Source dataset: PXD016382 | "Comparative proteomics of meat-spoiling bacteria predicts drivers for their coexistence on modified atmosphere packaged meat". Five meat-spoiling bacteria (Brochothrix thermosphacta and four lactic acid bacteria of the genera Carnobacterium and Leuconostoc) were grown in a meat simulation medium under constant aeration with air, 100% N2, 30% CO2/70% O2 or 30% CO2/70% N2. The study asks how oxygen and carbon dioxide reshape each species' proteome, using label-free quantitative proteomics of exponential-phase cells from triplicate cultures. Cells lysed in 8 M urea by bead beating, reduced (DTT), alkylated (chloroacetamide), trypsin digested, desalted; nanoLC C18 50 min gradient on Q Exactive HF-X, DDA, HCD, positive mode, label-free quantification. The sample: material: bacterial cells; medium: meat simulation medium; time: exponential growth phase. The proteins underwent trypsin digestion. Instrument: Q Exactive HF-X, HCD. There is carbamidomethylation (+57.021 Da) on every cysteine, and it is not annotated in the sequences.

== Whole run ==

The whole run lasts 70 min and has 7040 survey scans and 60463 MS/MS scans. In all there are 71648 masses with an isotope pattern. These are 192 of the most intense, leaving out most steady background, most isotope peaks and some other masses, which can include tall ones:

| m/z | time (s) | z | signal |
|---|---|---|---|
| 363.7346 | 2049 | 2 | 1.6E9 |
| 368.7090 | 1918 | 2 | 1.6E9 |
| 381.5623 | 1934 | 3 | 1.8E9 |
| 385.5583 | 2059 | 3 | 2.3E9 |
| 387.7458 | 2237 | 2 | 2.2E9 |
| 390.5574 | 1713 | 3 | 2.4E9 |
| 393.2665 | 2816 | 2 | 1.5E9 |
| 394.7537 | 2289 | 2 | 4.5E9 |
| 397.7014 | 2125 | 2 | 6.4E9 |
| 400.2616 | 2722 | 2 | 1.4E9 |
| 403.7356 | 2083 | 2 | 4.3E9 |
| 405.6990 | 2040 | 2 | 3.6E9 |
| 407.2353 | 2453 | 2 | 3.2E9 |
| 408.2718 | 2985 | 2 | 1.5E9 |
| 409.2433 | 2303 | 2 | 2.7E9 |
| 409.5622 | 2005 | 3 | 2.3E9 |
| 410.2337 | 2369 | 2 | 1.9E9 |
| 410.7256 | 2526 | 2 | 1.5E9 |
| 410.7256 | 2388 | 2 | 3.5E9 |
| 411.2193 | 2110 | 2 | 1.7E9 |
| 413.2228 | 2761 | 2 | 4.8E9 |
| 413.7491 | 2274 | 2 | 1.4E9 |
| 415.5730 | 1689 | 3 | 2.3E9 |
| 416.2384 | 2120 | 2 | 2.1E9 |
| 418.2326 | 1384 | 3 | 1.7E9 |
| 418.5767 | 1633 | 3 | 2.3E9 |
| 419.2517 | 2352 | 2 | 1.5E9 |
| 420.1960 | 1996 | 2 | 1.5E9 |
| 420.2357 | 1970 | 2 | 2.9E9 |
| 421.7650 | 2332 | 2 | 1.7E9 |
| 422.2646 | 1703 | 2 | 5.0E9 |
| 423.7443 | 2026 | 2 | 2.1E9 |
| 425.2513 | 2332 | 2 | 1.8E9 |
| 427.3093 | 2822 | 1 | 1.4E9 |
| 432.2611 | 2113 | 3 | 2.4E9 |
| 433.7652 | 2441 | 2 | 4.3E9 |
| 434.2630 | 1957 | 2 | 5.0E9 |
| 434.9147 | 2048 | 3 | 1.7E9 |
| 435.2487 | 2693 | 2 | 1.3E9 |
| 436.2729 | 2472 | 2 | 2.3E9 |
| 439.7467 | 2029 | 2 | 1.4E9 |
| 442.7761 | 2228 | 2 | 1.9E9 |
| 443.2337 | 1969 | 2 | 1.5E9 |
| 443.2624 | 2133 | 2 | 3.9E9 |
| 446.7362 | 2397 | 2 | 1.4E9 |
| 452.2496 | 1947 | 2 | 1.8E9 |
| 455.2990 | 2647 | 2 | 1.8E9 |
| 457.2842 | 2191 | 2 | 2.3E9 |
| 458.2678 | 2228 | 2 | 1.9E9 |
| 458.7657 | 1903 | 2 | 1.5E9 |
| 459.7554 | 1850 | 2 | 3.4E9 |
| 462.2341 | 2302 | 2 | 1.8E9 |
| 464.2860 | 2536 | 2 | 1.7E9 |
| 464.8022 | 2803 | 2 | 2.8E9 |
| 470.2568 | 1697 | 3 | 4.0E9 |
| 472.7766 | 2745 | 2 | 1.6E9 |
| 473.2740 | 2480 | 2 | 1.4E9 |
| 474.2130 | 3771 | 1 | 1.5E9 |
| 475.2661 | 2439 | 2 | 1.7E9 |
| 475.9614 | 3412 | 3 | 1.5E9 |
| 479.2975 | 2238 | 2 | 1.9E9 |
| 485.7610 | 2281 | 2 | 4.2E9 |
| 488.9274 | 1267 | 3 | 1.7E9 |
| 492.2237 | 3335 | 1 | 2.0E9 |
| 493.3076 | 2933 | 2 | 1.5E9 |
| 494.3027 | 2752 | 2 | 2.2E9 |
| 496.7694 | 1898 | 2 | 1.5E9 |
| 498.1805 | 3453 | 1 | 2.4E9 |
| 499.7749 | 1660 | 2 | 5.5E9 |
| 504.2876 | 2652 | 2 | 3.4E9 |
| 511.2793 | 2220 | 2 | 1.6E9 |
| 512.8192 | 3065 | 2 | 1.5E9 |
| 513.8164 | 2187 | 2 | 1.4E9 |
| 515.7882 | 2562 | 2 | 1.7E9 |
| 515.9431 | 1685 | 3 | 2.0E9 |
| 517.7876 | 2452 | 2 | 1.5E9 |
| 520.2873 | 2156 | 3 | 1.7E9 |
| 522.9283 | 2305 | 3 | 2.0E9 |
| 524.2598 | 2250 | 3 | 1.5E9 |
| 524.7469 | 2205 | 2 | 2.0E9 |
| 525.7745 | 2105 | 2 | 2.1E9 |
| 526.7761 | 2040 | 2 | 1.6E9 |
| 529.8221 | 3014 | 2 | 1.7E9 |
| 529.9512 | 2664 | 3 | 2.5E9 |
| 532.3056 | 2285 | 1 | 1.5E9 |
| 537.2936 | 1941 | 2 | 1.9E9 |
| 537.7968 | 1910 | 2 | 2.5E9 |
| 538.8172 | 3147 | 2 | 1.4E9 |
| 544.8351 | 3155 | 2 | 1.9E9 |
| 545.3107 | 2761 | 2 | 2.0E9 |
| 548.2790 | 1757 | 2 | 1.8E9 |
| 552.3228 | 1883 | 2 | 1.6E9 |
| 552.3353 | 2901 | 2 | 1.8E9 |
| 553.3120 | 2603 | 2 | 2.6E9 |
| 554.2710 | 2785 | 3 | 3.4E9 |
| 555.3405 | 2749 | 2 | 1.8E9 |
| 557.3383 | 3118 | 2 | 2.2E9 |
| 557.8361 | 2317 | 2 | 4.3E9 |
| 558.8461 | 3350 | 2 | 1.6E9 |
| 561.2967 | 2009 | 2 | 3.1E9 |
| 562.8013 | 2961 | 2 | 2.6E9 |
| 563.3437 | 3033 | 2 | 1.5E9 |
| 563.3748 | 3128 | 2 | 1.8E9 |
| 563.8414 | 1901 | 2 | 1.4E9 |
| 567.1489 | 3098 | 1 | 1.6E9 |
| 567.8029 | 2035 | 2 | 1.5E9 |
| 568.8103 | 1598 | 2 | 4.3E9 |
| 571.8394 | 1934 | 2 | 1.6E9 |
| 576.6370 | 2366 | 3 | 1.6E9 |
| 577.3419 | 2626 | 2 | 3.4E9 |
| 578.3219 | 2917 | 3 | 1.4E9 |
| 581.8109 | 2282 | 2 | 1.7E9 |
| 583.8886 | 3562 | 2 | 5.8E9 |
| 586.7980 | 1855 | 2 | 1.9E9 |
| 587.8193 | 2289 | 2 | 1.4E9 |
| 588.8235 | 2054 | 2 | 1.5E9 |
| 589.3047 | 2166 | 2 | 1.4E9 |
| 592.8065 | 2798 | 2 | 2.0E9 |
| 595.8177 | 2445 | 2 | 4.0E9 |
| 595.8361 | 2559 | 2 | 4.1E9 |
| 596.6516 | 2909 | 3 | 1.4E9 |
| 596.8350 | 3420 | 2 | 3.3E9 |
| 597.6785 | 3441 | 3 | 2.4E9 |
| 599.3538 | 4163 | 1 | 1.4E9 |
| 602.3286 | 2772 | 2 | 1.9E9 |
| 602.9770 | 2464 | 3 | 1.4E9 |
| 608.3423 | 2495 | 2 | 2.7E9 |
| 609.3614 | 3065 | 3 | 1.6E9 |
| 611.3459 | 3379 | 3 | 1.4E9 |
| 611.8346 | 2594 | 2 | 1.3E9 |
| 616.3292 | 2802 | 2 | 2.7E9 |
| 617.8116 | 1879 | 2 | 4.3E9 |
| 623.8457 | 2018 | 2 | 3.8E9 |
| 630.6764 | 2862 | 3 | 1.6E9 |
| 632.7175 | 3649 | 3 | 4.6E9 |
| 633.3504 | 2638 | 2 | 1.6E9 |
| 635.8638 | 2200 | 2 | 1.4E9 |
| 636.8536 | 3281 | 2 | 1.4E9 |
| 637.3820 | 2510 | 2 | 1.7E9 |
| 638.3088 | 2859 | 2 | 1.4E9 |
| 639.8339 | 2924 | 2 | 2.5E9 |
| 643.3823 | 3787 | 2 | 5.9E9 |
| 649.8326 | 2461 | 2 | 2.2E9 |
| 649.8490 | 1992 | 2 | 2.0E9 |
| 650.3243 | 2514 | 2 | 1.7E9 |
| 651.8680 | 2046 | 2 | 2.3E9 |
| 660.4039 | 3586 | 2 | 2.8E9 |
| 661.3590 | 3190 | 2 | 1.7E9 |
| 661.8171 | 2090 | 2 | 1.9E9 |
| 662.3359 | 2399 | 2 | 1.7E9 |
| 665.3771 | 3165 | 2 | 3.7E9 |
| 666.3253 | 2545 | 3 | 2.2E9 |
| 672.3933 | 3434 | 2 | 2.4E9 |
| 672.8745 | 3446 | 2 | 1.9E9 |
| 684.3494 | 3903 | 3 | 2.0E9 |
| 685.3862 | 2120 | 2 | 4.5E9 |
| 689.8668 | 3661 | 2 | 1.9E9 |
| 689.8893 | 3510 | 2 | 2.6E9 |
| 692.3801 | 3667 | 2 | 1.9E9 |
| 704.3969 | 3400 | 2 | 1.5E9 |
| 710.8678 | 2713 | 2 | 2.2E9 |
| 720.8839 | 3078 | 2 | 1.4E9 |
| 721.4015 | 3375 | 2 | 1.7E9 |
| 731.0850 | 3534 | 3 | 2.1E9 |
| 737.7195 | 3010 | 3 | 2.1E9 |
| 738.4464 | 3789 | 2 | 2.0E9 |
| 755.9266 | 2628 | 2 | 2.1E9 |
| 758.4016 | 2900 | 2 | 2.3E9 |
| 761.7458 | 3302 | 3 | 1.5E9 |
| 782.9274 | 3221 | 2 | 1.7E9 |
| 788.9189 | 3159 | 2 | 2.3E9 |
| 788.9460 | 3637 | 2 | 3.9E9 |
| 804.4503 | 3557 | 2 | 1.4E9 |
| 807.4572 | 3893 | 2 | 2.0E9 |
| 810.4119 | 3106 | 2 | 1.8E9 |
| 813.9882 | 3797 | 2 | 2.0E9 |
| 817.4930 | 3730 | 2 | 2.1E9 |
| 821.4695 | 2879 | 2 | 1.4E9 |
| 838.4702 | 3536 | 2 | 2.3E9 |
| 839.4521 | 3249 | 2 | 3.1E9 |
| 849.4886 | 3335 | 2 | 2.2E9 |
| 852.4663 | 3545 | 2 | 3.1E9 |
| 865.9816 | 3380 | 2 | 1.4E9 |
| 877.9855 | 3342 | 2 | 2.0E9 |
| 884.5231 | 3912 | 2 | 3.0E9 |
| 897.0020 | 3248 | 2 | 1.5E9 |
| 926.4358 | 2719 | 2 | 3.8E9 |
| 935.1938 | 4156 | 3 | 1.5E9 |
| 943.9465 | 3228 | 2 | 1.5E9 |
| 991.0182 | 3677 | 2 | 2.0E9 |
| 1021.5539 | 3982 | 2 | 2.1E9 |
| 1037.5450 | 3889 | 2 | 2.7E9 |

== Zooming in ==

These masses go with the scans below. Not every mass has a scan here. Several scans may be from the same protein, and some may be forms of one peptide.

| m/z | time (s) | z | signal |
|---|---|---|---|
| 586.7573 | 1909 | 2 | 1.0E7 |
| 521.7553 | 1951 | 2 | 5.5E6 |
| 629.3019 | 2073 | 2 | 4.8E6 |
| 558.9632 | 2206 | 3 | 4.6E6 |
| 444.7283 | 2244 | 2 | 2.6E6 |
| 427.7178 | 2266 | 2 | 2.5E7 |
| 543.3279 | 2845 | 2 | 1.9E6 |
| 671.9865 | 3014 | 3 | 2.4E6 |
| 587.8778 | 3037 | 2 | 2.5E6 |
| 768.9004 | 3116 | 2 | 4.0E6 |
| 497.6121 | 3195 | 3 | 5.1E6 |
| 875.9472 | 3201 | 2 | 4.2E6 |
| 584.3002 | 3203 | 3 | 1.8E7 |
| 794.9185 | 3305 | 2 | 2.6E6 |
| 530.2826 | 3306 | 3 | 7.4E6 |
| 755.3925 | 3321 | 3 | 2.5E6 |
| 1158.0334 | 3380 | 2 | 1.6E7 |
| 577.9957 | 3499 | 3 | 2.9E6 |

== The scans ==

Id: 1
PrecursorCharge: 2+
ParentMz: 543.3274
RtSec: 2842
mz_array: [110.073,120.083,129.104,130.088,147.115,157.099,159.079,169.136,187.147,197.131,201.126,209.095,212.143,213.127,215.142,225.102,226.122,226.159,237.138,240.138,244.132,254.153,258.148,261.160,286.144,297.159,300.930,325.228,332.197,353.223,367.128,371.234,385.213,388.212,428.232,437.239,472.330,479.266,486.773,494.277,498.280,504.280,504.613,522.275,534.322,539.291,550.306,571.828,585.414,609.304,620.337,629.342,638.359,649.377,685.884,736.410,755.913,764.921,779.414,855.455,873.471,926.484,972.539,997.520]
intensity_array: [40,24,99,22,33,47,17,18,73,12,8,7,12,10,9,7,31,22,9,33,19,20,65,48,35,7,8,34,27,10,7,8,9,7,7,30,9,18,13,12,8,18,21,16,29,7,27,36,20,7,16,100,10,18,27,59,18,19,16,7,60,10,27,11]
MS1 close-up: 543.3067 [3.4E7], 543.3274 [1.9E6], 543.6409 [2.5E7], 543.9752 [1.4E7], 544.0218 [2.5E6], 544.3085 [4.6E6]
Sequences that fit:
#1 QGDTVILLAR | 60%
Peak assignments: 472.330 y4, 585.414 y5, 534.322 precursor-H2O²⁺

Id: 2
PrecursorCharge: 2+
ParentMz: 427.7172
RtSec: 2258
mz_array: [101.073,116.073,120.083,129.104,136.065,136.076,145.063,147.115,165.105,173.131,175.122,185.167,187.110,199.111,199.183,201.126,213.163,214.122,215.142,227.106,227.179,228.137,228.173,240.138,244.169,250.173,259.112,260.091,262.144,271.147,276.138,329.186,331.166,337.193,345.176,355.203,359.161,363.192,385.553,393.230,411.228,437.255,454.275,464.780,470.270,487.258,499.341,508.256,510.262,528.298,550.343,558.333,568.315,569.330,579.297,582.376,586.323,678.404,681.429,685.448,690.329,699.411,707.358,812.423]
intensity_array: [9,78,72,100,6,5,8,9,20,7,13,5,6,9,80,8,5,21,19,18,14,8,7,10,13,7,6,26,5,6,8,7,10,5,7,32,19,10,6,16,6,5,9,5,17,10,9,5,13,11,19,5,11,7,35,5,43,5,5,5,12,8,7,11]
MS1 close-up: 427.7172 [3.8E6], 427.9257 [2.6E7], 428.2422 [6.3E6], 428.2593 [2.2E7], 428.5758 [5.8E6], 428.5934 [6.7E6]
Sequences that fit:
#1 FQADFAR | 99%
Peak assignments: 175.122 y1, 393.230 y3, 508.256 y4, 579.297 y5, 707.358 y6, 276.138 b2, 690.329 y6-NH3, 345.176 y6-H2O²⁺, 259.112 b2-NH3, 101.073 immonium Q, 120.083 immonium F

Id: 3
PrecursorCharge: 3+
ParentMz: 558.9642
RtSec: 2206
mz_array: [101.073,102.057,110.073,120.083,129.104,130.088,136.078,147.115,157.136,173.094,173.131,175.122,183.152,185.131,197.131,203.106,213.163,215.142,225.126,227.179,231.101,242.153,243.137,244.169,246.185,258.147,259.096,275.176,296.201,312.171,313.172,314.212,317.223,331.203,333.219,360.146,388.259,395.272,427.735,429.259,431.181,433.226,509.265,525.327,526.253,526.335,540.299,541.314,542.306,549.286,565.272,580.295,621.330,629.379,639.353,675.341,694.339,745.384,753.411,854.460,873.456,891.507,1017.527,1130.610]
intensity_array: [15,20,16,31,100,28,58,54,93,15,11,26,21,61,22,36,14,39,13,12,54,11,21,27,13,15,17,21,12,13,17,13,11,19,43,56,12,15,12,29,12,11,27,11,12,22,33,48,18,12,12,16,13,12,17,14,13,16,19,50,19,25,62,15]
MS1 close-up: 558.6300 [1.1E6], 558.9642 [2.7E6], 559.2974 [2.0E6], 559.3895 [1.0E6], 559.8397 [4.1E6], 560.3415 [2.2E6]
Sequences that fit: unassigned

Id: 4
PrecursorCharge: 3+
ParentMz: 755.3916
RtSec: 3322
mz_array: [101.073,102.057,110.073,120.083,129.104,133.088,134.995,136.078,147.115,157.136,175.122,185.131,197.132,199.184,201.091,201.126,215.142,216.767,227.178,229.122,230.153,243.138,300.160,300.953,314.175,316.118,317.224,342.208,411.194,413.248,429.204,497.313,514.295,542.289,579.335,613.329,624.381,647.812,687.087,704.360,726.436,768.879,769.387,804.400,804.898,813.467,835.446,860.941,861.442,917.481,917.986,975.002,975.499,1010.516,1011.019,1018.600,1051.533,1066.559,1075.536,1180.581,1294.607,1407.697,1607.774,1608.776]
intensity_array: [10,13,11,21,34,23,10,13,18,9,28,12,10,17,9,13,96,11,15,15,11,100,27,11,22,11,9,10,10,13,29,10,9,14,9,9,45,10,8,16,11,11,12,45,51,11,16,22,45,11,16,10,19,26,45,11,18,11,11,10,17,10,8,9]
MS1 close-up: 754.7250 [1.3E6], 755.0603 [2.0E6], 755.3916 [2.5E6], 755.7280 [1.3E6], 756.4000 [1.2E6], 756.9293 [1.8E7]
Sequences that fit:
#1 LEADLIAELNESEQQEFKR selected as M+2 | 99%
Peak assignments: 175.122 y1, 579.335 y4, 835.446 y6, 1051.533 y8, 1180.581 y9, 1294.607 y10, 647.812 y10²⁺, 1407.697 y11, 704.360 y11²⁺, 768.879 y12²⁺, 1607.774 y13, 804.400 y13²⁺, 860.941 y14²⁺, 917.481 y15²⁺, 975.002 y16²⁺, 1010.516 y17²⁺, 243.138 b2, 314.175 b3, 429.204 b4, 542.289 b5, 411.194 b4-H2O, 215.142 a2, 514.295 a5, 157.136 int IA-CO, 185.131 int IA, 199.184 int LI-CO, 201.091 int EA, 201.126 int DL-CO, 227.178 int LI, 229.122 int DL, 300.160 int ADL, 316.118 int EAD, 342.208 int DLI, 413.248 int ADLI, 101.073 immonium Q, 102.057 immonium E, 120.083 immonium F, 769.387 y12²⁺ M+1, 804.898 y13²⁺ M+1, 861.442 y14²⁺ M+1, 917.986 y15²⁺ M+1, 975.499 y16²⁺ M+1, 1011.019 y17²⁺ M+1, 1608.776 y13 M+1

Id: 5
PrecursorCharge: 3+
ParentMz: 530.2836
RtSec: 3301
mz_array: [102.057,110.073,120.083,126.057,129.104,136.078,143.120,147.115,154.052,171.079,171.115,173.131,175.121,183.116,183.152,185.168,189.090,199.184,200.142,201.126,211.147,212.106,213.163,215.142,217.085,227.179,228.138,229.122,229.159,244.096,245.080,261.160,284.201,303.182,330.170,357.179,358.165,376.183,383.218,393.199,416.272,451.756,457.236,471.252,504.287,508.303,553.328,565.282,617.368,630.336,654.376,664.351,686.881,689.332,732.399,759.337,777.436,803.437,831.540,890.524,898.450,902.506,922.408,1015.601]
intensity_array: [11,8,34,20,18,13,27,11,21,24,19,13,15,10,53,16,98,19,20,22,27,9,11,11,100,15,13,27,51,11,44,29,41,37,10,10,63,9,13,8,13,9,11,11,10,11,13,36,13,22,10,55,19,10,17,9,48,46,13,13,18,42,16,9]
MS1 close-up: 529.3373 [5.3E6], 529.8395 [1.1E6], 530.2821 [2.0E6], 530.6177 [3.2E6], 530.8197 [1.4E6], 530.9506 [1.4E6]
Sequences that fit:
#1 SEIDEIVADLKDNK | 99%
Peak assignments: 147.115 y1, 261.160 y2, 504.287 y4, 617.368 y5, 732.399 y6, 803.437 y7, 902.506 y8, 451.756 y8²⁺, 1015.601 y9, 508.303 y9²⁺, 630.336 y11²⁺, 686.881 y12²⁺, 217.085 b2, 330.170 b3, 129.104 y1-H2O, 189.090 a2, 358.165 int EID, 457.236 int DEIV, 471.252 int IDEI, 102.057 immonium E
Probably co-isolated: GIILVFDQR [z=2] - 171.115 b2, 175.121 y1, 284.201 b3, 303.182 y2, 565.282 y4, 664.351 y5, 777.436 y6, 890.524 y7

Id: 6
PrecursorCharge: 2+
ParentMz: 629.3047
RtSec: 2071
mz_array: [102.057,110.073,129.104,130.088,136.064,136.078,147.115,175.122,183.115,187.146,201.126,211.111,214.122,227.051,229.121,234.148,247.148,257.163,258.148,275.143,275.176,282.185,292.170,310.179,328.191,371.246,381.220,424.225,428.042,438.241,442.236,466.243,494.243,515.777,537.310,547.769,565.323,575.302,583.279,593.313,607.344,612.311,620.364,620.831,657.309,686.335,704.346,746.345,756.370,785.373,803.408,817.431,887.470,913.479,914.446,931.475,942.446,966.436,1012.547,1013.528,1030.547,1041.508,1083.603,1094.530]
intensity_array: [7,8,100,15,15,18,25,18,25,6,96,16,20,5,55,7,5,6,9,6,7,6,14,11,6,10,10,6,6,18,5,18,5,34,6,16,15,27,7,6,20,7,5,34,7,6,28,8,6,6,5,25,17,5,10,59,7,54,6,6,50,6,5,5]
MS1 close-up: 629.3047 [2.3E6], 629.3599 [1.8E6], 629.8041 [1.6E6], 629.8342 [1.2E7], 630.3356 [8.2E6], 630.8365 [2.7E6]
Sequences that fit:
#1 YKGYYSDFSK | 99%
Peak assignments: 147.115 y1, 234.148 y2, 381.220 y3, 583.279 y5, 746.345 y6, 966.436 y8, 1094.530 y9, 547.769 y9²⁺, 292.170 b2, 129.104 y1-H2O, 130.088 y1-NH3, 275.143 b2-NH3, 494.243 b4-H2O, 657.309 b5-H2O, 136.078 immonium Y
Probably co-isolated: EVVNLEHYQK [z=2] - 229.121 b2, 275.176 y2, 328.191 b3, 438.241 y3, 442.236 b4, 575.302 y4, 704.346 y5, 817.431 y6, 931.475 y7, 1030.547 y8

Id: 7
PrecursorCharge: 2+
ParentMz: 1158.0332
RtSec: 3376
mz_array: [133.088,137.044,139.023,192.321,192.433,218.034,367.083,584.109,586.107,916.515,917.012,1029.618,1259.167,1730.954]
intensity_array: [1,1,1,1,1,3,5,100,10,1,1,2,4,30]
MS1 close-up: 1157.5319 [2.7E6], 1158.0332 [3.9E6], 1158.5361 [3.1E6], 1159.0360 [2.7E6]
Sequences that fit: no peptide assigned

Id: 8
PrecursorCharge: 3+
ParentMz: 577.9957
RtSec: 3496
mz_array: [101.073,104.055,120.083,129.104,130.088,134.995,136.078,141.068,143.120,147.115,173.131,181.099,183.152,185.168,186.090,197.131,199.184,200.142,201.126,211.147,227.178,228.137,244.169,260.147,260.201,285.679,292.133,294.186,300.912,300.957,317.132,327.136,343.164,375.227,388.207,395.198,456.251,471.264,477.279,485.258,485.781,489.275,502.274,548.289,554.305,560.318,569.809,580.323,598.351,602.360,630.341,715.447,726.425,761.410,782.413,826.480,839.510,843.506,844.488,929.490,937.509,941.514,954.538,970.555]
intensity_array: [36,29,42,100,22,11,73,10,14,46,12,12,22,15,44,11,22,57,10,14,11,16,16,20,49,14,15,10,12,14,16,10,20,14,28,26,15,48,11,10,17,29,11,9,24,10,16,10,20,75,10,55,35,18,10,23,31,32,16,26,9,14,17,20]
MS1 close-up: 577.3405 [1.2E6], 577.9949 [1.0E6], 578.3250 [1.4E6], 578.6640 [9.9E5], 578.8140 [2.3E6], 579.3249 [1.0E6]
Sequences that fit:
#1 MKQPLYQQILNDLK | 99%
Peak assignments: 147.115 y1, 260.201 y2, 375.227 y3, 489.275 y4, 602.360 y5, 715.447 y6, 843.506 y7, 260.147 b2, 388.207 b3, 485.258 b4, 598.351 b5, 761.410 b6, 129.104 y1-H2O, 130.088 y1-NH3, 471.264 y4-H2O, 826.480 y7-NH3, 954.538 y8-NH3, 477.279 y8-H2O²⁺, 183.152 int PL-CO, 199.184 int IL-CO, 200.142 int LN-CO, 211.147 int PL, 227.178 int IL, 228.137 int LN, 292.133 int YQ, 343.164 int LND, 456.251 int ILND, 502.274 int QPLY, 101.073 immonium Q, 104.055 immonium M, 136.078 immonium Y

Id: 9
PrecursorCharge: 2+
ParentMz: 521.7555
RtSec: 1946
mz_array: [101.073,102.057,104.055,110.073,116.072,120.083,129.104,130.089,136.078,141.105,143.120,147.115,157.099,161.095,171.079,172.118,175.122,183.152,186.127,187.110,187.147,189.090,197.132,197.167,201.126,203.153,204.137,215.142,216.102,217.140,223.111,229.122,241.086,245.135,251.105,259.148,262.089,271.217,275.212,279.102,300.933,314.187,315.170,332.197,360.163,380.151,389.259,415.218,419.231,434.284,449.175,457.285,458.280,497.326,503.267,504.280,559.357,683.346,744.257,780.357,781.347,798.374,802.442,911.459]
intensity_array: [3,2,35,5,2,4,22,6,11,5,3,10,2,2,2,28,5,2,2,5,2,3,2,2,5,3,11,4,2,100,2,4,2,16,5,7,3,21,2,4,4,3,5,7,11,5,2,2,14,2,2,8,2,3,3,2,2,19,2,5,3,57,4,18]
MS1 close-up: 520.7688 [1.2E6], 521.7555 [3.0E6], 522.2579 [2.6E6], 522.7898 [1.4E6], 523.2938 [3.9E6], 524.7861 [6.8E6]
Sequences that fit:
#1 MLDYTSQGK | 99%
Peak assignments: 147.115 y1, 204.137 y2, 332.197 y3, 419.231 y4, 683.346 y6, 798.374 y7, 911.459 y8, 245.135 b2, 360.163 b3, 129.104 y1-H2O, 130.089 y1-NH3, 186.127 y2-H2O, 187.110 y2-NH3, 314.187 y3-H2O, 315.170 y3-NH3, 780.357 y7-H2O, 781.347 y7-NH3, 217.140 a2, 161.095 int TS-CO, 171.079 int TS-H2O, 189.090 int TS, 201.126 int LD-CO, 216.102 int SQ, 229.122 int LD, 251.105 int DY-CO, 279.102 int DY, 380.151 int DYT, 101.073 immonium Q, 104.055 immonium M, 136.078 immonium Y

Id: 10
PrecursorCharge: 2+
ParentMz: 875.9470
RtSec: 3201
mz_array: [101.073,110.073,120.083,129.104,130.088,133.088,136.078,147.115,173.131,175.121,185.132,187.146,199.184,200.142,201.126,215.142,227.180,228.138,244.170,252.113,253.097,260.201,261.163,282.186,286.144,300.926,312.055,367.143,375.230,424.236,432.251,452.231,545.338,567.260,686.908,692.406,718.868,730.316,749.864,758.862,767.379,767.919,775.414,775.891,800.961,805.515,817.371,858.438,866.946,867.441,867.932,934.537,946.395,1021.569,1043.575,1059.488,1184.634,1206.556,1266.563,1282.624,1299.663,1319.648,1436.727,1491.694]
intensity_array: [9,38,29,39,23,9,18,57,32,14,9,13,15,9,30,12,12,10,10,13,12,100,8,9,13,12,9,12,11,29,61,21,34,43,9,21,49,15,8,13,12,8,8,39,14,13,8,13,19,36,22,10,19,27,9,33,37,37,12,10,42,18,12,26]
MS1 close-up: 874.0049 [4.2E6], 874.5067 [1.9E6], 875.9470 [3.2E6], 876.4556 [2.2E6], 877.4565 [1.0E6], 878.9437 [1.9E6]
Sequences that fit:
#1 SLNHDYSELFIGDIK | 99%
Peak assignments: 147.115 y1, 260.201 y2, 375.230 y3, 432.251 y4, 545.338 y5, 692.406 y6, 934.537 y8, 1021.569 y9, 1184.634 y10, 1299.663 y11, 1436.727 y12, 718.868 y12²⁺, 775.891 y13²⁺, 201.126 b2, 452.231 b4, 567.260 b5, 946.395 b8, 1059.488 b9, 1206.556 b10, 1319.648 b11, 1491.694 b13, 129.104 y1-H2O, 130.088 y1-NH3, 767.379 y13-NH3²⁺, 173.131 a2, 424.236 a4, 866.946 precursor-H2O²⁺, 867.441 precursor-NH3²⁺, 200.142 int LN-CO, 228.138 int LN, 252.113 int NH, 253.097 int HD, 261.163 int LF, 286.144 int IGD, 367.143 int NHD, 110.073 immonium H, 120.083 immonium F, 136.078 immonium Y

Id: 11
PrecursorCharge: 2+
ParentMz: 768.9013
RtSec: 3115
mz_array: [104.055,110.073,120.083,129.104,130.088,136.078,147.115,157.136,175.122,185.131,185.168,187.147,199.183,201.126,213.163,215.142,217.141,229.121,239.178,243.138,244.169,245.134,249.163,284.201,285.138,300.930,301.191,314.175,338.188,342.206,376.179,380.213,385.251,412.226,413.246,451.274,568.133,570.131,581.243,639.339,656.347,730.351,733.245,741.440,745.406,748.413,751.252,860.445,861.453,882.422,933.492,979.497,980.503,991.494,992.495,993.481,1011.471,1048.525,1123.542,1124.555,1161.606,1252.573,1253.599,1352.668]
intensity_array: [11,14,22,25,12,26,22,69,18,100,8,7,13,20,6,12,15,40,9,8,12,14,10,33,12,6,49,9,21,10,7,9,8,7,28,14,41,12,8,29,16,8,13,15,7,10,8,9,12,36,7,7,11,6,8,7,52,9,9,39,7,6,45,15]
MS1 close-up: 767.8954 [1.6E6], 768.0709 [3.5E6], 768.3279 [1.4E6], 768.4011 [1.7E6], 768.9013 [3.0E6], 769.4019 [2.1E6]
Sequences that fit:
#1 ALVELENEGMIYR | 99%
Peak assignments: 175.122 y1, 338.188 y2, 451.274 y3, 639.339 y5, 882.422 y7, 1011.471 y8, 1124.555 y9, 1253.599 y10, 1352.668 y11, 185.131 b2, 284.201 b3, 413.246 b4, 376.179 y6-NH3²⁺, 157.136 a2, 385.251 a4, 185.168 int LV-CO, 201.126 int VE-CO, 213.163 int LV, 215.142 int EL-CO, 217.141 int MI-CO, 229.121 int VE, 243.138 int EL, 245.134 int MI, 342.206 int LVE, 104.055 immonium M, 136.078 immonium Y

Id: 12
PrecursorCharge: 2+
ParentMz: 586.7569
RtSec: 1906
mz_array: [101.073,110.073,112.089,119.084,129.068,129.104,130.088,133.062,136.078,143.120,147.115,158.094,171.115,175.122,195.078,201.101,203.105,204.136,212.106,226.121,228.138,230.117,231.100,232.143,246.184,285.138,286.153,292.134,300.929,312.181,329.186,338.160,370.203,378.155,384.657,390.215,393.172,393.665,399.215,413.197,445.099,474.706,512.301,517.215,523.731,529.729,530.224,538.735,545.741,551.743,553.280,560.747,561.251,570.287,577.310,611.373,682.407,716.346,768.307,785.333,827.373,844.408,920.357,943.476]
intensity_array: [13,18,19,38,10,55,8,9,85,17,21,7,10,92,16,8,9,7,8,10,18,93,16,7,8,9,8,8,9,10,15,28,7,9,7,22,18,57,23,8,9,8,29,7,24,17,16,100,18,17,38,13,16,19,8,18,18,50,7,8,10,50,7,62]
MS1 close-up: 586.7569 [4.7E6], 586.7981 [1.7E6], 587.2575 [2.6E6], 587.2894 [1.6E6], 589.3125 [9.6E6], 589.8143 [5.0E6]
Sequences that fit: unknown

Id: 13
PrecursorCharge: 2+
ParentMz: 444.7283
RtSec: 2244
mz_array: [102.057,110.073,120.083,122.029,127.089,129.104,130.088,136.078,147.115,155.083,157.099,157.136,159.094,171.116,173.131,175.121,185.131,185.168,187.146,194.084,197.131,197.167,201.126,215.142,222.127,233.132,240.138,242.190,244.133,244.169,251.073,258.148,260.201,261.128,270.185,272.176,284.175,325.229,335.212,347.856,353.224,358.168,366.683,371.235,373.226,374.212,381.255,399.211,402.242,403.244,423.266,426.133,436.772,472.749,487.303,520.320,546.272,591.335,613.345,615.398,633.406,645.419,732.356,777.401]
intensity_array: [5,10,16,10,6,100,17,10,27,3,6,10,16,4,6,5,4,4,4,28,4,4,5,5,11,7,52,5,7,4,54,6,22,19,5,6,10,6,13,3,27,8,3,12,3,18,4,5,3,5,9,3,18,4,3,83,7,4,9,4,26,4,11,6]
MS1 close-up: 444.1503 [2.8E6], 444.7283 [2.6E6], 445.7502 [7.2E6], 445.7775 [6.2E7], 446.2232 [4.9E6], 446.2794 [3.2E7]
Sequences that fit:
#1 GVWFDHK | 80%
Peak assignments: 147.115 y1, 284.175 y2, 546.272 y4, 732.356 y5, 366.683 y5²⁺, 157.099 b2, 130.088 y1-NH3, 358.168 y5-NH3²⁺, 129.104 a2, 110.073 immonium H, 120.083 immonium F, 159.094 immonium W

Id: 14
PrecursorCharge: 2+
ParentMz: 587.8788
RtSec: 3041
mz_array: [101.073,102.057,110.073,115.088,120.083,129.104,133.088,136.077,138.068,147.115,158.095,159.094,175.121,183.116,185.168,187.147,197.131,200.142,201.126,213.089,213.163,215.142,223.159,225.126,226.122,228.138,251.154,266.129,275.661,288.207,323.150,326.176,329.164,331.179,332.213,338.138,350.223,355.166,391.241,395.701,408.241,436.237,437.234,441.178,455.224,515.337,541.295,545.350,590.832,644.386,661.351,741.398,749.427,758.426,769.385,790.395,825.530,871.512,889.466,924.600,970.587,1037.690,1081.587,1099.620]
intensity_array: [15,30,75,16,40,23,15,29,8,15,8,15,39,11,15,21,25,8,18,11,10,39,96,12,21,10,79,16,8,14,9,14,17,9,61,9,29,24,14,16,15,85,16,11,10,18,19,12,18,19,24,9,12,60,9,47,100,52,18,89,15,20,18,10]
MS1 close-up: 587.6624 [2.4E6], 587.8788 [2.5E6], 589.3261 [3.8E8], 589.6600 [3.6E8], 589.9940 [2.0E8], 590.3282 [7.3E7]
Sequences that fit:
#1 HIVPVELIVR | 90%
Peak assignments: 175.121 y1, 825.530 y7, 924.600 y8, 1037.690 y9, 251.154 b2, 350.223 b3, 158.095 y1-NH3, 332.213 b3-H2O, 223.159 a2, 326.176 int PVE, 102.057 immonium E, 110.073 immonium H
Probably co-isolated: HQGLPQEVLNENLLR [z=3] - 266.129 b2, 288.207 y2, 323.150 b3, 436.237 b4, 515.337 y4, 644.386 y5, 661.351 b6, 758.426 y6, 790.395 b7, 871.512 y7, 889.466 b8, 970.587 y8, 1099.620 y9

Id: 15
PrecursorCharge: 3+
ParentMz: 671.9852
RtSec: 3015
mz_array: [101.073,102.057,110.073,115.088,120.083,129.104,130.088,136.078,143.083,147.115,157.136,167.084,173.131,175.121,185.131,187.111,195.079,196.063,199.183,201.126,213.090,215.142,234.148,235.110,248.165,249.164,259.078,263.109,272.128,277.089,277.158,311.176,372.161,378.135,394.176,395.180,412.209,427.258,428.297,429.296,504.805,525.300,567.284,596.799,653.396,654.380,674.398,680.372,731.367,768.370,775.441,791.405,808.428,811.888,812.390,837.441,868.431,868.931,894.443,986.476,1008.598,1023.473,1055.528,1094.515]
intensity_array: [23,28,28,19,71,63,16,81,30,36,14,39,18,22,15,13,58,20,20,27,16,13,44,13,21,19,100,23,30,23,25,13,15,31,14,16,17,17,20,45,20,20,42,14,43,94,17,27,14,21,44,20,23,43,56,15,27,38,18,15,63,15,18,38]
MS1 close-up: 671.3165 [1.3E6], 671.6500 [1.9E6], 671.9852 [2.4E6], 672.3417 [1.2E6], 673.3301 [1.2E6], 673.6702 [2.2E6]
Sequences that fit:
#1 EM[Oxidation]LSDVEHSMTQNFISK selected as M+2 | 99%
Peak assignments: 147.115 y1, 234.148 y2, 1055.528 y9, 596.799 y10²⁺, 768.370 y13²⁺, 811.888 y14²⁺, 868.431 y15²⁺, 277.089 b2, 129.104 y1-H2O, 130.088 y1-NH3, 213.090 b2-CH4SO, 259.078 b2-H2O, 372.161 b3-H2O, 102.057 a1, 101.073 immonium Q, 110.073 immonium H, 120.083 immonium F, 812.390 y14²⁺ M+1, 868.931 y15²⁺ M+1

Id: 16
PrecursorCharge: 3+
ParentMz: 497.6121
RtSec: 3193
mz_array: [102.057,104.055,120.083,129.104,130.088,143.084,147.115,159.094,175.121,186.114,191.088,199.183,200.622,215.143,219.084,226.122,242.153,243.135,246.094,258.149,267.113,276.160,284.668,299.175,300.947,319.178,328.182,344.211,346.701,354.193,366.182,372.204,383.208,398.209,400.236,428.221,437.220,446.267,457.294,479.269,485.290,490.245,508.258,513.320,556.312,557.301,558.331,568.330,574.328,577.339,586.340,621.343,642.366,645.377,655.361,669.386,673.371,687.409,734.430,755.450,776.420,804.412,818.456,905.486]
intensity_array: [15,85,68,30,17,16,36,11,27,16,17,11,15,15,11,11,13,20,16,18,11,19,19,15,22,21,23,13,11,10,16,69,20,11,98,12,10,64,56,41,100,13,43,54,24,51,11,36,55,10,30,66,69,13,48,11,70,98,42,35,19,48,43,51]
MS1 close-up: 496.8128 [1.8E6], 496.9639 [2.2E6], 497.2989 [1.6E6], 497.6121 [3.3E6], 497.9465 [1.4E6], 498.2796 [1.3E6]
Sequences that fit:
#1 RGASITSMLQGLEK | 99%
Peak assignments: 147.115 y1, 276.160 y2, 446.267 y4, 574.328 y5, 687.409 y6, 344.211 y6²⁺, 818.456 y7, 905.486 y8, 372.204 b4, 485.290 b5, 586.340 b6, 673.371 b7, 804.412 b8, 129.104 y1-H2O, 130.088 y1-NH3, 258.149 y2-H2O, 556.312 y5-H2O, 557.301 y5-NH3, 354.193 b4-H2O, 568.330 b6-H2O, 284.668 b6-H2O²⁺, 655.361 b7-H2O, 328.182 b7-H2O²⁺, 457.294 a5, 645.377 a7, 776.420 a8, 191.088 int SM-CO, 215.143 int IT, 219.084 int SM, 242.153 int LQ, 243.135 int LE, 299.175 int LQG, 428.221 int QGLE, 102.057 immonium E, 104.055 immonium M

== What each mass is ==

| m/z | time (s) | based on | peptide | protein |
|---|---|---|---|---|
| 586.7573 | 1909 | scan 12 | no label | - |
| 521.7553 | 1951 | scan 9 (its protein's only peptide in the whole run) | MLDYTSQGK | Cysteine hydrolase (A0A1D2L5H9) (rests on one peptide) |
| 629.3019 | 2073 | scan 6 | YKGYYSDFSK | dptG |
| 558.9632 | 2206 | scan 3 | no label | - |
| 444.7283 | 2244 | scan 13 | GVWFDHK (uncertain) | dptG, if the peptide is right |
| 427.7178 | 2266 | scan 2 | FQADFAR | Hydrolase (A0A1D2LG34) |
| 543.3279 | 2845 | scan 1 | QGDTVILLAR (uncertain) | Putative metabolite dehydrogenase, NAD-binding (A0A2X0RZZ7), if the peptide is right |
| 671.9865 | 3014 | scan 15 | EM[Oxidation]LSDVEHSMTQNFISK selected as M+2 | Hydrolase (A0A1D2LG34) |
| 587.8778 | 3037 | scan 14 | HIVPVELIVR | GntR family transcriptional regulator (A0A1D2LK43) |
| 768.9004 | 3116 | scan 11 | ALVELENEGMIYR | GntR family transcriptional regulator (A0A1D2LK43) |
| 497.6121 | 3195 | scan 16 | RGASITSMLQGLEK | MarR family transcriptional regulator (A0A1D2LLG5) |
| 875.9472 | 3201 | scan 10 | SLNHDYSELFIGDIK | Hydrolase (A0A1D2LG34) |
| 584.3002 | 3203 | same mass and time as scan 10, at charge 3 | SLNHDYSELFIGDIK | Hydrolase (A0A1D2LG34) |
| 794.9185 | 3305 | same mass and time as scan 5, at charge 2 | SEIDEIVADLKDNK | dptG |
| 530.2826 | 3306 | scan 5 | SEIDEIVADLKDNK | dptG |
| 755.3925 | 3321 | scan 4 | LEADLIAELNESEQQEFKR selected as M+2 | MarR family transcriptional regulator (A0A1D2LLG5) |
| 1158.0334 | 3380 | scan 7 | no label | - |
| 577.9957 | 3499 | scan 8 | MKQPLYQQILNDLK | GntR family transcriptional regulator (A0A1D2LK43) |

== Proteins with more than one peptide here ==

- Scans 2, 10 and 15: 3 peptides of Hydrolase (CNY62_07145, A0A1D2LG34). These scans cover residues 64-78, 90-106 and 112-118 of its 214 residues.
- Scans 4 and 16: 2 peptides of MarR family transcriptional regulator (BTBSAS_10050, A0A1D2LLG5). These scans cover residues 67-80 and 118-136 of its 149 residues.
- Scans 5 and 6: 2 peptides of DNA phosphorothioation-dependent restriction protein DptG (dptG, A0A1D2LJZ5). These scans cover residues 136-149 and 174-183 of its 466 residues. Scan 13 may belong here too.
- Scans 8, 11 and 14: 3 peptides of GntR family transcriptional regulator (CNY62_00315, A0A1D2LK43). These scans cover residues 1-14, 48-60 and 339-348 of its 357 residues.